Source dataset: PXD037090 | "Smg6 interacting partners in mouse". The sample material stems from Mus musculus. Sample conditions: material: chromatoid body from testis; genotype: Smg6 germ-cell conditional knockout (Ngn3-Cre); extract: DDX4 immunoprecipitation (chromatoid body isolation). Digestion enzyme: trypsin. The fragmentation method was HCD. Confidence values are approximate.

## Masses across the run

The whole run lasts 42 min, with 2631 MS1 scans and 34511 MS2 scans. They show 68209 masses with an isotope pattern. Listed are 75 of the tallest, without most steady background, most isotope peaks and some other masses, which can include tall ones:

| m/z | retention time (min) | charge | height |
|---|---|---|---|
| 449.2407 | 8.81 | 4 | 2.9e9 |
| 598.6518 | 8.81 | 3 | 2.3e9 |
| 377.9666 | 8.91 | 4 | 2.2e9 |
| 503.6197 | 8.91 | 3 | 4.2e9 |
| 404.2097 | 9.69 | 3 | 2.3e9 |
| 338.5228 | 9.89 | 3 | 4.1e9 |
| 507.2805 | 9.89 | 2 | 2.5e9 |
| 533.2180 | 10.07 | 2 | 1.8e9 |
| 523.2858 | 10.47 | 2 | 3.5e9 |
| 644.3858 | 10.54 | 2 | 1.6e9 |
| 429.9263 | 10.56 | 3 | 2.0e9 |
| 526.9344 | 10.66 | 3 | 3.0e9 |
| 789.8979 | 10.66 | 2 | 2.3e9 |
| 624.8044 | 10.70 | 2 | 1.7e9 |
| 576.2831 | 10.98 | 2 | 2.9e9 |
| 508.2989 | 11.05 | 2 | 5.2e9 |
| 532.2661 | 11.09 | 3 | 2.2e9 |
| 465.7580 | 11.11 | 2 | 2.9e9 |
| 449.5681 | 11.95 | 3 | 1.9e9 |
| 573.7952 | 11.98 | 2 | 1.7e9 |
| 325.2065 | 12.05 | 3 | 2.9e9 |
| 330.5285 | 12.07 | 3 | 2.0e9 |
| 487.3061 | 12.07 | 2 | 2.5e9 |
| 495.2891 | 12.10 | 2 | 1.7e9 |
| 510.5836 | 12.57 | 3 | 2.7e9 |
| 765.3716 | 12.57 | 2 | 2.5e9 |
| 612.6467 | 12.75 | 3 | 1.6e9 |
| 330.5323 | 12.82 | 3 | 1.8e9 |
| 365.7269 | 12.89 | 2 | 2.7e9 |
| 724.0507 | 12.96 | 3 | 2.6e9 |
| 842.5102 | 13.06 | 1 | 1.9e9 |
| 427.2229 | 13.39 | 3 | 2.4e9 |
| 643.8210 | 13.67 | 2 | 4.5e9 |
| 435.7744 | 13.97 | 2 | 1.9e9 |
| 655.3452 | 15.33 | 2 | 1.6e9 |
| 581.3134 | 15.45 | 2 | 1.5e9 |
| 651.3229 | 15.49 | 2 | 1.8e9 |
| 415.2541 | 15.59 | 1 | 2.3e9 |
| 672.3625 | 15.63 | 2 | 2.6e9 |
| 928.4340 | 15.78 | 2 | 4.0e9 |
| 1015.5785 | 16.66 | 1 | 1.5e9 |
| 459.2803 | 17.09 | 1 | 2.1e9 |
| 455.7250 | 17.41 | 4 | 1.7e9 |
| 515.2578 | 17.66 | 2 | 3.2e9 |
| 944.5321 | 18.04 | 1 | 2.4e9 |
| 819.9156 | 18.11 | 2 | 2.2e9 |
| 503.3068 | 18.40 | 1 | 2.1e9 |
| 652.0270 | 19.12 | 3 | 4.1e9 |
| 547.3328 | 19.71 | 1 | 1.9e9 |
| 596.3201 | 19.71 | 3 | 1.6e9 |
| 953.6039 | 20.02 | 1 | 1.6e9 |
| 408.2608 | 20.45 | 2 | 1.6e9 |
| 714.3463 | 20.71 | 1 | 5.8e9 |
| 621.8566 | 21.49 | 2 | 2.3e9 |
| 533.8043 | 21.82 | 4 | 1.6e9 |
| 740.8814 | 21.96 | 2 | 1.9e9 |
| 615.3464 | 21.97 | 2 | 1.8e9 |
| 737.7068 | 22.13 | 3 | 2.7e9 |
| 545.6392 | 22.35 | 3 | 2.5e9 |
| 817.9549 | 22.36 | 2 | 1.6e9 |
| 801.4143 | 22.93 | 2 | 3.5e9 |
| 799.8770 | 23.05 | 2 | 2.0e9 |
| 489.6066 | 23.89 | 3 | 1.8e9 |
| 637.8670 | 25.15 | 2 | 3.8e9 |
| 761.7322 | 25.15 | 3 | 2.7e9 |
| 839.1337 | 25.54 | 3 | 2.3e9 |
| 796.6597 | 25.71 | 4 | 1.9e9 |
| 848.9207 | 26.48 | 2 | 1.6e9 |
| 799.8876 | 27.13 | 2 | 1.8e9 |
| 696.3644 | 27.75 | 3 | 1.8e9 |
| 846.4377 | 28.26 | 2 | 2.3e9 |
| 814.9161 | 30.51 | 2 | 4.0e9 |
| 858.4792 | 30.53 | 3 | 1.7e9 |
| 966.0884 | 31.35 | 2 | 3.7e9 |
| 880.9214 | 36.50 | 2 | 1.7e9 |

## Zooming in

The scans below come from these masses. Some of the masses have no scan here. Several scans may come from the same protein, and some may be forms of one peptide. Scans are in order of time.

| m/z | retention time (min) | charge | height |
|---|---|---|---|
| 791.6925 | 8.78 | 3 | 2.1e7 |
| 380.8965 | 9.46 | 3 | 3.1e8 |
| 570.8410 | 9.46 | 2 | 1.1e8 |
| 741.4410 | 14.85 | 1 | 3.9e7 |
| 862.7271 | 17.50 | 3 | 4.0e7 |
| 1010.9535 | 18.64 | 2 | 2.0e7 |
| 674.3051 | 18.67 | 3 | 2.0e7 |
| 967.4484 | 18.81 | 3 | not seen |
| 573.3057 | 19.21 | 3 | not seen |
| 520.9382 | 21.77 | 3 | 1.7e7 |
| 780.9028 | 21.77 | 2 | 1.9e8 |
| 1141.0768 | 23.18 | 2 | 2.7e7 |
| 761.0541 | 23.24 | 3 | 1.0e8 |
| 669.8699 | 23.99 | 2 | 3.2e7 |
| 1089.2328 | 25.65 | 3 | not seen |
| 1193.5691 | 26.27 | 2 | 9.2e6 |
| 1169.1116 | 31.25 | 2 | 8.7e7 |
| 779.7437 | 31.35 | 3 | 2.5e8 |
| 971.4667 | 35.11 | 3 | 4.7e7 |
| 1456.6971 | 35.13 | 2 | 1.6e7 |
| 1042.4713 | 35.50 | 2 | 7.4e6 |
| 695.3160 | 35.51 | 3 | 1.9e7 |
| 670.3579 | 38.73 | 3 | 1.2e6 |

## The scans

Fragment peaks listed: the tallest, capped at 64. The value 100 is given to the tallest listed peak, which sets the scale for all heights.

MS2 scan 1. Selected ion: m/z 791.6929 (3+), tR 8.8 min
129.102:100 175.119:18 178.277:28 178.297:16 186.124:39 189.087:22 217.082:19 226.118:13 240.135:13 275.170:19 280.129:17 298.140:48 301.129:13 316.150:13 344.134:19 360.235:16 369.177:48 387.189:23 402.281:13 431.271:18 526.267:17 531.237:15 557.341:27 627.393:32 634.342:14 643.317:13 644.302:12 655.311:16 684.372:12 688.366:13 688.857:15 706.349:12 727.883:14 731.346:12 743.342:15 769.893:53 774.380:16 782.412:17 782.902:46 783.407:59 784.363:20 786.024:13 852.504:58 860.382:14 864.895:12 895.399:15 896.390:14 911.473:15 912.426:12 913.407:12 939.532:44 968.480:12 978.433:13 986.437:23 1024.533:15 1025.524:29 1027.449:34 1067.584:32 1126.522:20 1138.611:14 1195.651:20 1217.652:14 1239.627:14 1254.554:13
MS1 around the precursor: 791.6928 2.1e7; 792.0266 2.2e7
Match: SEGKEDVDKMQVDQEEGGHQK
ID confidence: 99%
Source protein: Heat shock 70 kDa protein 4L (Hspa4l, P48722)
Fragment assignments:
275.170  y2
526.267  y5
655.311  y6
784.363  y7
912.426  y8
1027.449  y9
1126.522  y10
1254.554  y11
986.437  y17 2+
217.082  b2
531.237  b5
129.102  y1-H2O
895.399  y8-NH3
913.407  y16-NH3 2+
189.087  a2
786.024  precursor-NH3 3+

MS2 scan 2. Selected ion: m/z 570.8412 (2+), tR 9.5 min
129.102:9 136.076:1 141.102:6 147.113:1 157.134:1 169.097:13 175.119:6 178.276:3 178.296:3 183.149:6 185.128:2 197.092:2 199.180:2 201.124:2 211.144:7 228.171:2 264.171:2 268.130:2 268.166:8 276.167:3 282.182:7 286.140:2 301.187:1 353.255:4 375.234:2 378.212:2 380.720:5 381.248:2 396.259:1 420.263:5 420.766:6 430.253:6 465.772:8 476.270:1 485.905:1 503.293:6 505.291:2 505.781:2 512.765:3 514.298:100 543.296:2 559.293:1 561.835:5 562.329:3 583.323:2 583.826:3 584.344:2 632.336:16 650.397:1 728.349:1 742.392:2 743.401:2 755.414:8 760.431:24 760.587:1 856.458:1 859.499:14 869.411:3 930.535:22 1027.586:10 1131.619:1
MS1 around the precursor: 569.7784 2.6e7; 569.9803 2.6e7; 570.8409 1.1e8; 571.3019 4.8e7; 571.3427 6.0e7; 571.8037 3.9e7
Match: IPAVKEQVTR
ID confidence: 99%
Source protein: Heat shock 70 kDa protein 4L (Hspa4l, P48722)
Fragment assignments:
175.119  y1
276.167  y2
375.234  y3
503.293  y4
632.336  y5
760.431  y6
380.720  y6 2+
859.499  y7
430.253  y7 2+
930.535  y8
465.772  y8 2+
1027.586  y9
514.298  y9 2+
211.144  b2
282.182  b3
381.248  b4
743.401  y6-NH3
505.291  y9-H2O 2+
505.781  y9-NH3 2+
264.171  b3-H2O
183.149  a2
353.255  a4
561.835  precursor-H2O 2+
562.329  precursor-NH3 2+
141.102  int. PA-CO
169.097  int. PA
201.124  int. VT
228.171  int. VK
268.166  int. PAV
396.259  int. PAVK

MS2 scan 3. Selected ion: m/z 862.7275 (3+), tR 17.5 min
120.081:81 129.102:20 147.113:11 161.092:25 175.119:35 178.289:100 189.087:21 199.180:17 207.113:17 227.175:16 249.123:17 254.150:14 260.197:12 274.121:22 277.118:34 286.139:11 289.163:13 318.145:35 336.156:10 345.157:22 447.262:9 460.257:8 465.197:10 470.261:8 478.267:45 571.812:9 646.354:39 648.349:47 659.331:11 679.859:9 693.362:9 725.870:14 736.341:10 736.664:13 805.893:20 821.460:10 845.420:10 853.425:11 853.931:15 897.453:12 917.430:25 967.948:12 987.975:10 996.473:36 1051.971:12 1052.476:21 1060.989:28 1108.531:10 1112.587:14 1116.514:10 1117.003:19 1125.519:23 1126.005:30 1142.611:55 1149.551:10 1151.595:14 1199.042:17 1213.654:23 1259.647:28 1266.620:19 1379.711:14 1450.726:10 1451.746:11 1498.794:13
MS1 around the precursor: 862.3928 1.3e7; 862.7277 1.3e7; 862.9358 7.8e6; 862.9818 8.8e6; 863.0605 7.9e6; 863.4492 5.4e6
Match: TSFEEGTGEC[Carbamidomethyl]EVFSKNHPAPFSK isolated at M+1
ID confidence: 99%
Source protein: Heat shock 70 kDa protein 4L (Hspa4l, P48722)
Fragment assignments:
147.113  y1
478.267  y4
646.354  y6
897.453  y8
1112.587  y10
1259.647  y11
679.859  y12 2+
917.430  y16 2+
967.948  y17 2+
996.473  y18 2+
1060.989  y19 2+
1125.519  y20 2+
1199.042  y21 2+
189.087  b2
336.156  b3
465.197  b4
129.102  y1-H2O
460.257  y4-H2O
1051.971  y19-H2O 2+
1052.476  y19-NH3 2+
1116.514  y20-H2O 2+
1117.003  y20-NH3 2+
318.145  b3-H2O
161.092  a2
249.123  int. FE-CO
277.118  int. FE
120.081  immonium F

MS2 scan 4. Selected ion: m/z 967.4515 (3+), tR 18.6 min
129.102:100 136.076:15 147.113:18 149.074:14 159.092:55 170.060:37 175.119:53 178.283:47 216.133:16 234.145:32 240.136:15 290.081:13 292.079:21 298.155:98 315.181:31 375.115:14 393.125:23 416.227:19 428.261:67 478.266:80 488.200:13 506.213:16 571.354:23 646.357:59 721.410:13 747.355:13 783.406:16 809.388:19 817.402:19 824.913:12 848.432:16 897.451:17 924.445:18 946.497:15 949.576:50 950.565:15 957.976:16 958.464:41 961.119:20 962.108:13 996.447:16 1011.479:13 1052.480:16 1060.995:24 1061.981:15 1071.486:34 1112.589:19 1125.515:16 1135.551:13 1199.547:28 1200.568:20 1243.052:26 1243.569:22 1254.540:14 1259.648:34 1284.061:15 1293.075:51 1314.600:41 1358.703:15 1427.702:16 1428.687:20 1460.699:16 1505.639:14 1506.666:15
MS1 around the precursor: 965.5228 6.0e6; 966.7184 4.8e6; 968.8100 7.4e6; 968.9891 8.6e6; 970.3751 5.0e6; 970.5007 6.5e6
Match: WKTSFEEGTGEC[Carbamidomethyl]EVFSKNHPAPFSK isolated at M+1
ID confidence: 99%
Source protein: Heat shock 70 kDa protein 4L (Hspa4l, P48722)
Fragment assignments:
147.113  y1
234.145  y2
478.266  y4
646.357  y6
783.406  y7
897.451  y8
1112.589  y10
1259.648  y11
1358.703  y12
1060.995  y19 2+
1125.515  y20 2+
1293.075  y23 2+
315.181  b2
416.227  b3
129.102  y1-H2O
216.133  y2-H2O
1052.480  y19-NH3 2+
1284.061  y23-H2O 2+
298.155  b2-NH3
961.119  precursor-H2O 3+
159.092  immonium W

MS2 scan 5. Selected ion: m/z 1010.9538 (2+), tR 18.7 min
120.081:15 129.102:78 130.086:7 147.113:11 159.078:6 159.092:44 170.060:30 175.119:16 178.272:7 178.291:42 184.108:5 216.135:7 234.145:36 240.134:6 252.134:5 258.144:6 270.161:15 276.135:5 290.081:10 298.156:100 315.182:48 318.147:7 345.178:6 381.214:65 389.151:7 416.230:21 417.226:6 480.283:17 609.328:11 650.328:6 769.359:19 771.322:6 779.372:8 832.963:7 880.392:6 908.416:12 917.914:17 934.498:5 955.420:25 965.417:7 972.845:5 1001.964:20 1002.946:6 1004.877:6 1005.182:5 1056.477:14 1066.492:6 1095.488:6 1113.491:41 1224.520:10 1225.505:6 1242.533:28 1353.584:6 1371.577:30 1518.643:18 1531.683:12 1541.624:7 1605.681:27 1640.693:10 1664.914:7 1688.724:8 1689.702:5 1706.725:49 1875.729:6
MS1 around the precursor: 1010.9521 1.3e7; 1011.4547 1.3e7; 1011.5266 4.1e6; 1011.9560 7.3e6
Match: WKTSFEEGTGEC[Carbamidomethyl]EVFSK
ID confidence: 99%
Source protein: Heat shock 70 kDa protein 4L (Hspa4l, P48722)
Fragment assignments:
147.113  y1
234.145  y2
381.214  y3
480.283  y4
609.328  y5
769.359  y6
955.420  y8
1056.477  y9
1113.491  y10
1242.533  y11
1371.577  y12
1518.643  y13
1605.681  y14
1706.725  y15
917.914  y16 2+
315.182  b2
416.230  b3
650.328  b5
779.372  b6
908.416  b7
1066.492  b9
1541.624  b13
771.322  b13 2+
1640.693  b14
129.102  y1-H2O
130.086  y1-NH3
216.135  y2-H2O
880.392  y7-H2O
1095.488  y10-H2O
1224.520  y11-H2O
1225.505  y11-NH3
1688.724  y15-H2O
1689.702  y15-NH3
298.156  b2-NH3
159.078  int. GT
290.081  int. EC[Carbamidomethyl]
389.151  int. C[Carbamidomethyl]EV
120.081  immonium F
159.092  immonium W

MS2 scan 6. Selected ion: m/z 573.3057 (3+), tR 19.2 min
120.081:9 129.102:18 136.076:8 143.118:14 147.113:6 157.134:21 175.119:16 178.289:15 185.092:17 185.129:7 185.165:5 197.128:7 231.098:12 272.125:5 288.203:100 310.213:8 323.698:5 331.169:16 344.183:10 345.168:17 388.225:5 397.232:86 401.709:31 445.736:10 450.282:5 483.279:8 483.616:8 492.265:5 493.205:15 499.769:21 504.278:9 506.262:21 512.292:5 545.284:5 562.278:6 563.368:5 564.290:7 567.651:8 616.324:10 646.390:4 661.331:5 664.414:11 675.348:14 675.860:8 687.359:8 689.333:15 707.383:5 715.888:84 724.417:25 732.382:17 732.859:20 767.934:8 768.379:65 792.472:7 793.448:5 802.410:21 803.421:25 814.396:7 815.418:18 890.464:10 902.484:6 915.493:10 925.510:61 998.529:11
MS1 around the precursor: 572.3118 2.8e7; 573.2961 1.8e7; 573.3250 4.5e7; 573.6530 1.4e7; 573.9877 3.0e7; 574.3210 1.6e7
Match: RSVMAAAQVAGLNC[Carbamidomethyl]LR isolated at M+1
ID confidence: 99%
Source protein: Heat shock 70 kDa protein 4L (Hspa4l, P48722)
Fragment assignments:
175.119  y1
288.203  y2
562.278  y4
732.382  y6
803.421  y7
902.484  y8
545.284  b5
616.324  b6
687.359  b7
344.183  b7 2+
815.418  b8

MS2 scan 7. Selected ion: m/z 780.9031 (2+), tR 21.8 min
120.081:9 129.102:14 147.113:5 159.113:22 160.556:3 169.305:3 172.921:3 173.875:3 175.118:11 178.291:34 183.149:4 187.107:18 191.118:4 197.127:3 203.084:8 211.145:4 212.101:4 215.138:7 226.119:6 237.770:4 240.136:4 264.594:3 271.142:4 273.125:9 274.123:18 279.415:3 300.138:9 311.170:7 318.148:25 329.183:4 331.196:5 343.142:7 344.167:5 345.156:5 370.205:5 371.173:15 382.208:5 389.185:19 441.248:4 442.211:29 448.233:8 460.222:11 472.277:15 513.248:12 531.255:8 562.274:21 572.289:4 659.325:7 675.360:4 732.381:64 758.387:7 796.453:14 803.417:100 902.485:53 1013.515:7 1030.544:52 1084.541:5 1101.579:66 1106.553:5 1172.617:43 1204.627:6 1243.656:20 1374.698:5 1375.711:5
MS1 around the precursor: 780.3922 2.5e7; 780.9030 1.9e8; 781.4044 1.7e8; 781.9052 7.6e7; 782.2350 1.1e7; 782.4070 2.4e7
Match: SVMAAAQVAGLNC[Carbamidomethyl]LR
ID confidence: 99%
Source protein: Heat shock 70 kDa protein 4L (Hspa4l, P48722)
Fragment assignments:
175.118  y1
448.233  y3
562.274  y4
675.360  y5
732.381  y6
803.417  y7
902.485  y8
1030.544  y9
1101.579  y10
1172.617  y11
1243.656  y12
1374.698  y13
187.107  b2
318.148  b3
389.185  b4
460.222  b5
531.255  b6
758.387  b8
1013.515  y9-NH3
300.138  b3-H2O
371.173  b4-H2O
442.211  b5-H2O
513.248  b6-H2O
159.113  a2
203.084  int. MA
271.142  int. AAQ
274.123  int. C[Carbamidomethyl]L
345.156  int. MAAA
370.205  int. AAQV
1375.711  y13 iso1

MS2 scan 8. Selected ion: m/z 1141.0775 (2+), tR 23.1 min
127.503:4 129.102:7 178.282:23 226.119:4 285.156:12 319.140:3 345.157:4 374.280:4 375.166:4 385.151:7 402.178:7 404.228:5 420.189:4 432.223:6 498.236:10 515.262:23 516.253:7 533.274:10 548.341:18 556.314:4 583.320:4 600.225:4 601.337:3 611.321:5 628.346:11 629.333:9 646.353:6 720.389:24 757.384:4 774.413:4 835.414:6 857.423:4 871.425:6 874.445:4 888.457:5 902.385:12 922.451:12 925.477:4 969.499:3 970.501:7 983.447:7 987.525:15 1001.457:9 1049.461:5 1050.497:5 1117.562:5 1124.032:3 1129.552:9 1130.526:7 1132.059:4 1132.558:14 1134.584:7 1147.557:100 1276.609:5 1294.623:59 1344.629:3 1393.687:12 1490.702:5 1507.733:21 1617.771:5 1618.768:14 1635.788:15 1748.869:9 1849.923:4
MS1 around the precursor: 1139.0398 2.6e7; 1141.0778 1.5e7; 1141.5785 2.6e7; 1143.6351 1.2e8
Match: IGNFTIQNVFPQSDGDSSKVK
ID confidence: 99%
Source protein: Heat shock 70 kDa protein 4L (Hspa4l, P48722)
Fragment assignments:
374.280  y3
548.341  y5
720.389  y7
835.414  y8
922.451  y9
1050.497  y10
1147.557  y11
1294.623  y12
1393.687  y13
1507.733  y14
1635.788  y15
1748.869  y16
1849.923  y17
925.477  y17 2+
285.156  b3
432.223  b4
533.274  b5
646.353  b6
774.413  b7
888.457  b8
987.525  b9
1134.584  b10
1618.768  b15
129.102  y1-H2O
1129.552  y11-H2O
1130.526  y11-NH3
1276.609  y12-H2O
1490.702  y14-NH3
1617.771  y15-H2O
515.262  b5-H2O
516.253  b5-NH3
628.346  b6-H2O
629.333  b6-NH3
757.384  b7-NH3
871.425  b8-NH3
969.499  b9-H2O
970.501  b9-NH3
1117.562  b10-NH3
404.228  a4
1132.059  precursor-H2O 2+
1132.558  precursor-NH3 2+
226.119  int. PQ
319.140  int. GNF
420.189  int. GNFT
600.225  int. PQSDGD

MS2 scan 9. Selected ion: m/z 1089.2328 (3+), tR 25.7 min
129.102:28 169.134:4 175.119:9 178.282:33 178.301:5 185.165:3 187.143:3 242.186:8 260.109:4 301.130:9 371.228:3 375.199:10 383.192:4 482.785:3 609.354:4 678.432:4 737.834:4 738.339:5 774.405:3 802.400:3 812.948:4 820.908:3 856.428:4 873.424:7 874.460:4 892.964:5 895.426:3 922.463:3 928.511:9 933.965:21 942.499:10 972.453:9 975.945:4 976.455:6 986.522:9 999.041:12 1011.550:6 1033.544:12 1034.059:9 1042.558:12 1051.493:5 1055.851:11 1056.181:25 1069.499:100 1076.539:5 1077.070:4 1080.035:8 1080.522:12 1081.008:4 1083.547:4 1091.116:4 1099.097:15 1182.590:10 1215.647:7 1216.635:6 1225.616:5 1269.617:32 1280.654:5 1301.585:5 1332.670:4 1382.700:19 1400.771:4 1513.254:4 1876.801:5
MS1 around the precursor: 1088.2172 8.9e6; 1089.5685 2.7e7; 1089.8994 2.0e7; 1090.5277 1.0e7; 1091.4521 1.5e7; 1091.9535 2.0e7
Match: LKETSENALKKPVADC[Carbamidomethyl]VISIPSFFTDAER
ID confidence: 99%
Source protein: Heat shock 70 kDa protein 4L (Hspa4l, P48722)
Fragment assignments:
175.119  y1
375.199  y3
738.339  y6
972.453  y8
1069.499  y9
1182.590  y10
1269.617  y11
1382.700  y12
1076.539  y19 2+
242.186  b2
371.228  b3
802.400  b7
873.424  b8
986.522  b9
812.948  b15 2+
892.964  b16 2+
942.499  b17 2+
999.041  b18 2+
1042.558  b19 2+
1099.097  b20 2+
1051.493  y9-H2O
1280.654  y23-H2O 2+
1033.544  b19-H2O 2+
1034.059  b19-NH3 2+
774.405  a7
1083.547  precursor-NH3 3+
383.192  int. PVAD

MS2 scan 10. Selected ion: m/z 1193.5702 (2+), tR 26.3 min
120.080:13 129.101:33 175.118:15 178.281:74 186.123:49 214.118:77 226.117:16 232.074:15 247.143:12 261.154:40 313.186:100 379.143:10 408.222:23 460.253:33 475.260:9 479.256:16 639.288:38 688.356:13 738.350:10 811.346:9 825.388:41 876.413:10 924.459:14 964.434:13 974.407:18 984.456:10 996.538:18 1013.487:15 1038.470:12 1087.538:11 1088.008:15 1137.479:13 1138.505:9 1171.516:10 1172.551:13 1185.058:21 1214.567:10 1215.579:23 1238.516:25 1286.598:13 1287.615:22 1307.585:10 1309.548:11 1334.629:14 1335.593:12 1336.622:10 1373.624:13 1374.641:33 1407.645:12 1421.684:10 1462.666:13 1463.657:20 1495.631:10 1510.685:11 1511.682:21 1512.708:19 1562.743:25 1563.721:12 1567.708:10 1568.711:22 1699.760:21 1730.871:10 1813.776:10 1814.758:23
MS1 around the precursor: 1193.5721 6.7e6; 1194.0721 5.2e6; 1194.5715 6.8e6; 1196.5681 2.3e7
Match: NVVFIDMGHSAYQVSVC[Carbamidomethyl]AFNK
ID confidence: 99%
Source protein: Heat shock 70 kDa protein 4L (Hspa4l, P48722)
Fragment assignments:
261.154  y2
408.222  y3
479.256  y4
639.288  y5
738.350  y6
825.388  y7
924.459  y8
1215.579  y10
1286.598  y11
1373.624  y12
1510.685  y13
1567.708  y14
1813.776  y16
214.118  b2
313.186  b3
460.253  b4
688.356  b6
876.413  b8
1013.487  b9
1334.629  b12
1462.666  b13
129.101  y1-H2O
186.123  a2
1185.058  precursor-NH3 2+
232.074  int. C[Carbamidomethyl]A
247.143  int. VF
379.143  int. C[Carbamidomethyl]AF
120.080  immonium F
1463.657  b13 iso1

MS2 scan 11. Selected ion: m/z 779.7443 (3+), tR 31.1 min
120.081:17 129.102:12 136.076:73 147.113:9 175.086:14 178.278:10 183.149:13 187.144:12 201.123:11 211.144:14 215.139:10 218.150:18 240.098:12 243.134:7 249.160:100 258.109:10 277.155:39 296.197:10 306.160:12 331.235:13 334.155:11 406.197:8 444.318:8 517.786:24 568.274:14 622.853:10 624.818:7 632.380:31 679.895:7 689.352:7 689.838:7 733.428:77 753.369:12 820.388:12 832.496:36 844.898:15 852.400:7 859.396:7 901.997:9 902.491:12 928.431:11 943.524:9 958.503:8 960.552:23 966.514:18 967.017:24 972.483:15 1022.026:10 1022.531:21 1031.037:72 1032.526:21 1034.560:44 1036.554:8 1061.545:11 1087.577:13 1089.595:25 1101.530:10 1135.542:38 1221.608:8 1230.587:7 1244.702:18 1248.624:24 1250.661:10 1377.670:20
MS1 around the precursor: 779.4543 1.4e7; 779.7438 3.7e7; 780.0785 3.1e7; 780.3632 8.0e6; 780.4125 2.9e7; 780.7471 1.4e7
Match: YLEEERPFAIEQVTGMLLAK
ID confidence: 99%
Source protein: Heat shock 70 kDa protein 4L (Hspa4l, P48722)
Fragment assignments:
147.113  y1
218.150  y2
331.235  y3
444.318  y4
632.380  y6
733.428  y7
832.496  y8
960.552  y9
1089.595  y10
901.997  y16 2+
966.514  y17 2+
1031.037  y18 2+
1087.577  y19 2+
277.155  b2
406.197  b3
820.388  b6
1135.542  b9
568.274  b9 2+
1248.624  b10
624.818  b10 2+
1377.670  b11
753.369  b12 2+
129.102  y1-H2O
201.123  y2-NH3
943.524  y9-NH3
1022.026  y18-H2O 2+
1022.531  y18-NH3 2+
249.160  a2
215.139  int. LE-CO
240.098  int. EQ-H2O
243.134  int. LE
258.109  int. EQ
120.081  immonium F
136.076  immonium Y
902.491  y16 2+ iso1
967.017  y17 2+ iso1

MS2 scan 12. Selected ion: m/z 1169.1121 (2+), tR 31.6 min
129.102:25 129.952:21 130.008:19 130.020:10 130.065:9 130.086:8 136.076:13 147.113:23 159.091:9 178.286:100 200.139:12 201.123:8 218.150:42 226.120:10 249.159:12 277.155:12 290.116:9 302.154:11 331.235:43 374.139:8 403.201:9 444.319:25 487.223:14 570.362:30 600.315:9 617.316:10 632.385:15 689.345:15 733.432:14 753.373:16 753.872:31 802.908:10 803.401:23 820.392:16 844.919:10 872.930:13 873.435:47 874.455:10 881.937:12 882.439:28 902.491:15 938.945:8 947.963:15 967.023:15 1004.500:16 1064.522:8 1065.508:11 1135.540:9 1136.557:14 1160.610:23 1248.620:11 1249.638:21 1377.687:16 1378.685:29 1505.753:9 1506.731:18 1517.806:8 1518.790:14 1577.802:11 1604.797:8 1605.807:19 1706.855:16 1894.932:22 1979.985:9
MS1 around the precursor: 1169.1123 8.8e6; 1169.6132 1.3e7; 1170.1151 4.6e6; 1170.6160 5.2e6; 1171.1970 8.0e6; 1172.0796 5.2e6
The same neutral mass as scan 11, in a different charge state and at about the same time. Recurring here: scan 11's b11, b12 2+, y1, y2, y3, y4, y6 and y7.
Match: YLEEERPFAIEQVTGMLLAK
ID confidence: 99%
Source protein: Heat shock 70 kDa protein 4L (Hspa4l, P48722)
Fragment assignments:
147.113  y1
218.150  y2
331.235  y3
444.319  y4
632.385  y6
733.432  y7
277.155  b2
820.392  b6
1064.522  b8
1135.540  b9
1248.620  b10
1377.687  b11
689.345  b11 2+
1505.753  b12
753.373  b12 2+
1604.797  b13
802.908  b13 2+
881.937  b15 2+
129.102  y1-H2O
130.086  y1-NH3
200.139  y2-H2O
201.123  y2-NH3
844.919  b14-NH3 2+
872.930  b15-H2O 2+
873.435  b15-NH3 2+
938.945  b16-NH3 2+
249.159  a2
1160.610  precursor-NH3 2+
290.116  int. TGM
302.154  int. GML
403.201  int. TGML
136.076  immonium Y

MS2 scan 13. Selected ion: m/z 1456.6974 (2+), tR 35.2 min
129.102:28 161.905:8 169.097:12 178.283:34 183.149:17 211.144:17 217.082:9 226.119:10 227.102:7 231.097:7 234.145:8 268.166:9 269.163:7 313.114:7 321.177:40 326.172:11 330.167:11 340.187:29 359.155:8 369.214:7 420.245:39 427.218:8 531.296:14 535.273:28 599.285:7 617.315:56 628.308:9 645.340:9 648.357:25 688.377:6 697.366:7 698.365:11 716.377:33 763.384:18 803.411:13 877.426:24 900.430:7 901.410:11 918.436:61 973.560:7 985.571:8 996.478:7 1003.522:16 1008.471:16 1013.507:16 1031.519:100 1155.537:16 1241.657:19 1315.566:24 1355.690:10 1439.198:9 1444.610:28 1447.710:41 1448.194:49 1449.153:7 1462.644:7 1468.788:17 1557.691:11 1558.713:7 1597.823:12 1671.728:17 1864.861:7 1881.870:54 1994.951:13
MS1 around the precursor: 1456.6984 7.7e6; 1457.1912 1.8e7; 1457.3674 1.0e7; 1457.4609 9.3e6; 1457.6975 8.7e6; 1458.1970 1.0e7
Match: KLMSANASDLPLNIEC[Carbamidomethyl]FMNDLDVSSK
ID confidence: 99%
Source protein: Heat shock 70 kDa protein 4L (Hspa4l, P48722)
Fragment assignments:
234.145  y2
321.177  y3
420.245  y4
535.273  y5
648.357  y6
763.384  y7
877.426  y8
1008.471  y9
1155.537  y10
1315.566  y11
1444.610  y12
1557.691  y13
1671.728  y14
1881.870  y16
1994.951  y17
531.296  b5
645.340  b6
716.377  b7
803.411  b8
918.436  b9
1031.519  b10
1241.657  b12
1355.690  b13
1468.788  b14
1597.823  b15
129.102  y1-H2O
1864.861  y16-NH3
628.308  b6-NH3
698.365  b7-H2O
900.430  b9-H2O
901.410  b9-NH3
1013.507  b10-H2O
688.377  a7
1003.522  a10
1448.194  precursor-NH3 2+
183.149  int. LP-CO
211.144  int. LP
326.172  int. DLP

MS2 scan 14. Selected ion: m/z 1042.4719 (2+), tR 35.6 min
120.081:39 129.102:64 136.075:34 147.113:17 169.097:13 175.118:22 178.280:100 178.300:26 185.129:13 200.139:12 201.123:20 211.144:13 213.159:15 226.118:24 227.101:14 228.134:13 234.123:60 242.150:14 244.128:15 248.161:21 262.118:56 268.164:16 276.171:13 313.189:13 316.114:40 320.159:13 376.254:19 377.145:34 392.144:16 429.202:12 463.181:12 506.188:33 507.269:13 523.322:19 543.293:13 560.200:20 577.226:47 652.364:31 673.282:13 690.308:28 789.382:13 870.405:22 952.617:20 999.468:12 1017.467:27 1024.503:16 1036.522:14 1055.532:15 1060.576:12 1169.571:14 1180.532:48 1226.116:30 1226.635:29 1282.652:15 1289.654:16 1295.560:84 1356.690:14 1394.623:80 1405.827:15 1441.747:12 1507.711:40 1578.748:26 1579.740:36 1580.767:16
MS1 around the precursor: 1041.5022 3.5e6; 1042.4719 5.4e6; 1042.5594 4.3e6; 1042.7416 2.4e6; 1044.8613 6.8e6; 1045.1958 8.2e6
Match: NFDEALVDYFCDEFKTK
ID confidence: 99%
Source protein: Heat shock 70 kDa protein 4L (Hspa4l, P48722)
Fragment assignments:
147.113  y1
248.161  y2
376.254  y3
523.322  y4
652.364  y5
870.405  y7
1017.467  y8
1180.532  y9
1295.560  y10
1394.623  y11
1507.711  y12
1578.748  y13
262.118  b2
377.145  b3
506.188  b4
577.226  b5
690.308  b6
789.382  b7
129.102  y1-H2O
999.468  y8-H2O
560.200  b5-NH3
673.282  b6-NH3
234.123  a2
185.129  int. AL
213.159  int. LV
276.171  int. FK
316.114  int. DEA
392.144  int. FDE
463.181  int. FDEA
120.081  immonium F
136.075  immonium Y
1579.740  y13 iso1

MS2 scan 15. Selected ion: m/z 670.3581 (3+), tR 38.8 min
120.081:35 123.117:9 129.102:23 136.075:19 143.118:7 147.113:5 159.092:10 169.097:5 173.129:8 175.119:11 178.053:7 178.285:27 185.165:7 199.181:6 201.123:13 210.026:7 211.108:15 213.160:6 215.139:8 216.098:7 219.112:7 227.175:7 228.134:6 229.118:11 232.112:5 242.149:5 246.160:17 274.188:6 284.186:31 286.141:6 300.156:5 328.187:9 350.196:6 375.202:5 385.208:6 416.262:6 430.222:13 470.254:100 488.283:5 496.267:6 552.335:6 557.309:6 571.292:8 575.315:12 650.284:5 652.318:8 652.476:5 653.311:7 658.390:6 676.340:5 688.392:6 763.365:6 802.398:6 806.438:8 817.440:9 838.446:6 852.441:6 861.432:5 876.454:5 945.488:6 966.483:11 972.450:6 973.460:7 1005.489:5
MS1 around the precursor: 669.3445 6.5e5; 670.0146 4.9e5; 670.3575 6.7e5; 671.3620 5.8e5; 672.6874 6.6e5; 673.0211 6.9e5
Match: [Acetyl]-SVVGIDLGFLNC[Carbamidomethyl]YIAVAR
ID confidence: 90%
Source protein: Heat shock 70 kDa protein 4L (Hspa4l, P48722)
Fragment assignments:
175.119  y1
416.262  y4
852.441  y7
966.483  y8
229.118  b2
328.187  b3
385.208  b4
211.108  b2-H2O
201.123  a2
242.149  int. AVA
286.141  int. GID
120.081  immonium F
136.075  immonium Y
Probably co-isolated: SQELQISAGFQELSLAER (3+, m/z 669.35): b2 216.098, y3 375.202, y4 488.283, y5 575.315, y7 817.440

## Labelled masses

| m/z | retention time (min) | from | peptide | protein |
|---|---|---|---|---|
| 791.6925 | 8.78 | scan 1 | SEGKEDVDKMQVDQEEGGHQK | Hspa4l |
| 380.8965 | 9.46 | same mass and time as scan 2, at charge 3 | IPAVKEQVTR | Hspa4l |
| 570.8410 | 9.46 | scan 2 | IPAVKEQVTR | Hspa4l |
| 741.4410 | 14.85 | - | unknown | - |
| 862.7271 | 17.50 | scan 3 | TSFEEGTGEC[Carbamidomethyl]EVFSKNHPAPFSK isolated at M+1 | Hspa4l |
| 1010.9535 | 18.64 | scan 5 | WKTSFEEGTGEC[Carbamidomethyl]EVFSK | Hspa4l |
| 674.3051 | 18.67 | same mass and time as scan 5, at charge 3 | WKTSFEEGTGEC[Carbamidomethyl]EVFSK | Hspa4l |
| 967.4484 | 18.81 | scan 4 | WKTSFEEGTGEC[Carbamidomethyl]EVFSKNHPAPFSK isolated at M+1 | Hspa4l |
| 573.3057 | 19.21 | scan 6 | RSVMAAAQVAGLNC[Carbamidomethyl]LR isolated at M+1 | Hspa4l |
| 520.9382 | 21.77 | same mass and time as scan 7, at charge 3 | SVMAAAQVAGLNC[Carbamidomethyl]LR | Hspa4l |
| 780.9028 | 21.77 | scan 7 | SVMAAAQVAGLNC[Carbamidomethyl]LR | Hspa4l |
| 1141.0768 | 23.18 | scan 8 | IGNFTIQNVFPQSDGDSSKVK | Hspa4l |
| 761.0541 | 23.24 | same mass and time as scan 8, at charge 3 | IGNFTIQNVFPQSDGDSSKVK | Hspa4l |
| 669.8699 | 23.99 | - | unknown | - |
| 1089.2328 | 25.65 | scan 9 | LKETSENALKKPVADC[Carbamidomethyl]VISIPSFFTDAER | Hspa4l |
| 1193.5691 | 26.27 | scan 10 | NVVFIDMGHSAYQVSVC[Carbamidomethyl]AFNK | Hspa4l |
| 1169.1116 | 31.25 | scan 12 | YLEEERPFAIEQVTGMLLAK | Hspa4l |
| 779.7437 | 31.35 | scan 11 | YLEEERPFAIEQVTGMLLAK | Hspa4l |
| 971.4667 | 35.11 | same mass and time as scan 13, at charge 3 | KLMSANASDLPLNIEC[Carbamidomethyl]FMNDLDVSSK | Hspa4l |
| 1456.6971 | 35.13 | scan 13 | KLMSANASDLPLNIEC[Carbamidomethyl]FMNDLDVSSK | Hspa4l |
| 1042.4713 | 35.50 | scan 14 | NFDEALVDYFCDEFKTK | Hspa4l |
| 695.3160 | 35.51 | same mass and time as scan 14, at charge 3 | NFDEALVDYFCDEFKTK | Hspa4l |
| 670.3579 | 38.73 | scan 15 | [Acetyl]-SVVGIDLGFLNC[Carbamidomethyl]YIAVAR | Hspa4l |

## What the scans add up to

- Scans 1, 2, 3, 4, 5, 6, 7, 8, 9, 10, 11, 12, 13, 14 and 15: 14 peptides of Heat shock 70 kDa protein 4L (Hspa4l, P48722). These scans cover residues 2-19, 105-169, 197-217, 235-251, 275-300, 347-356, 406-430, 459-479 and 519-539 of its 838 residues.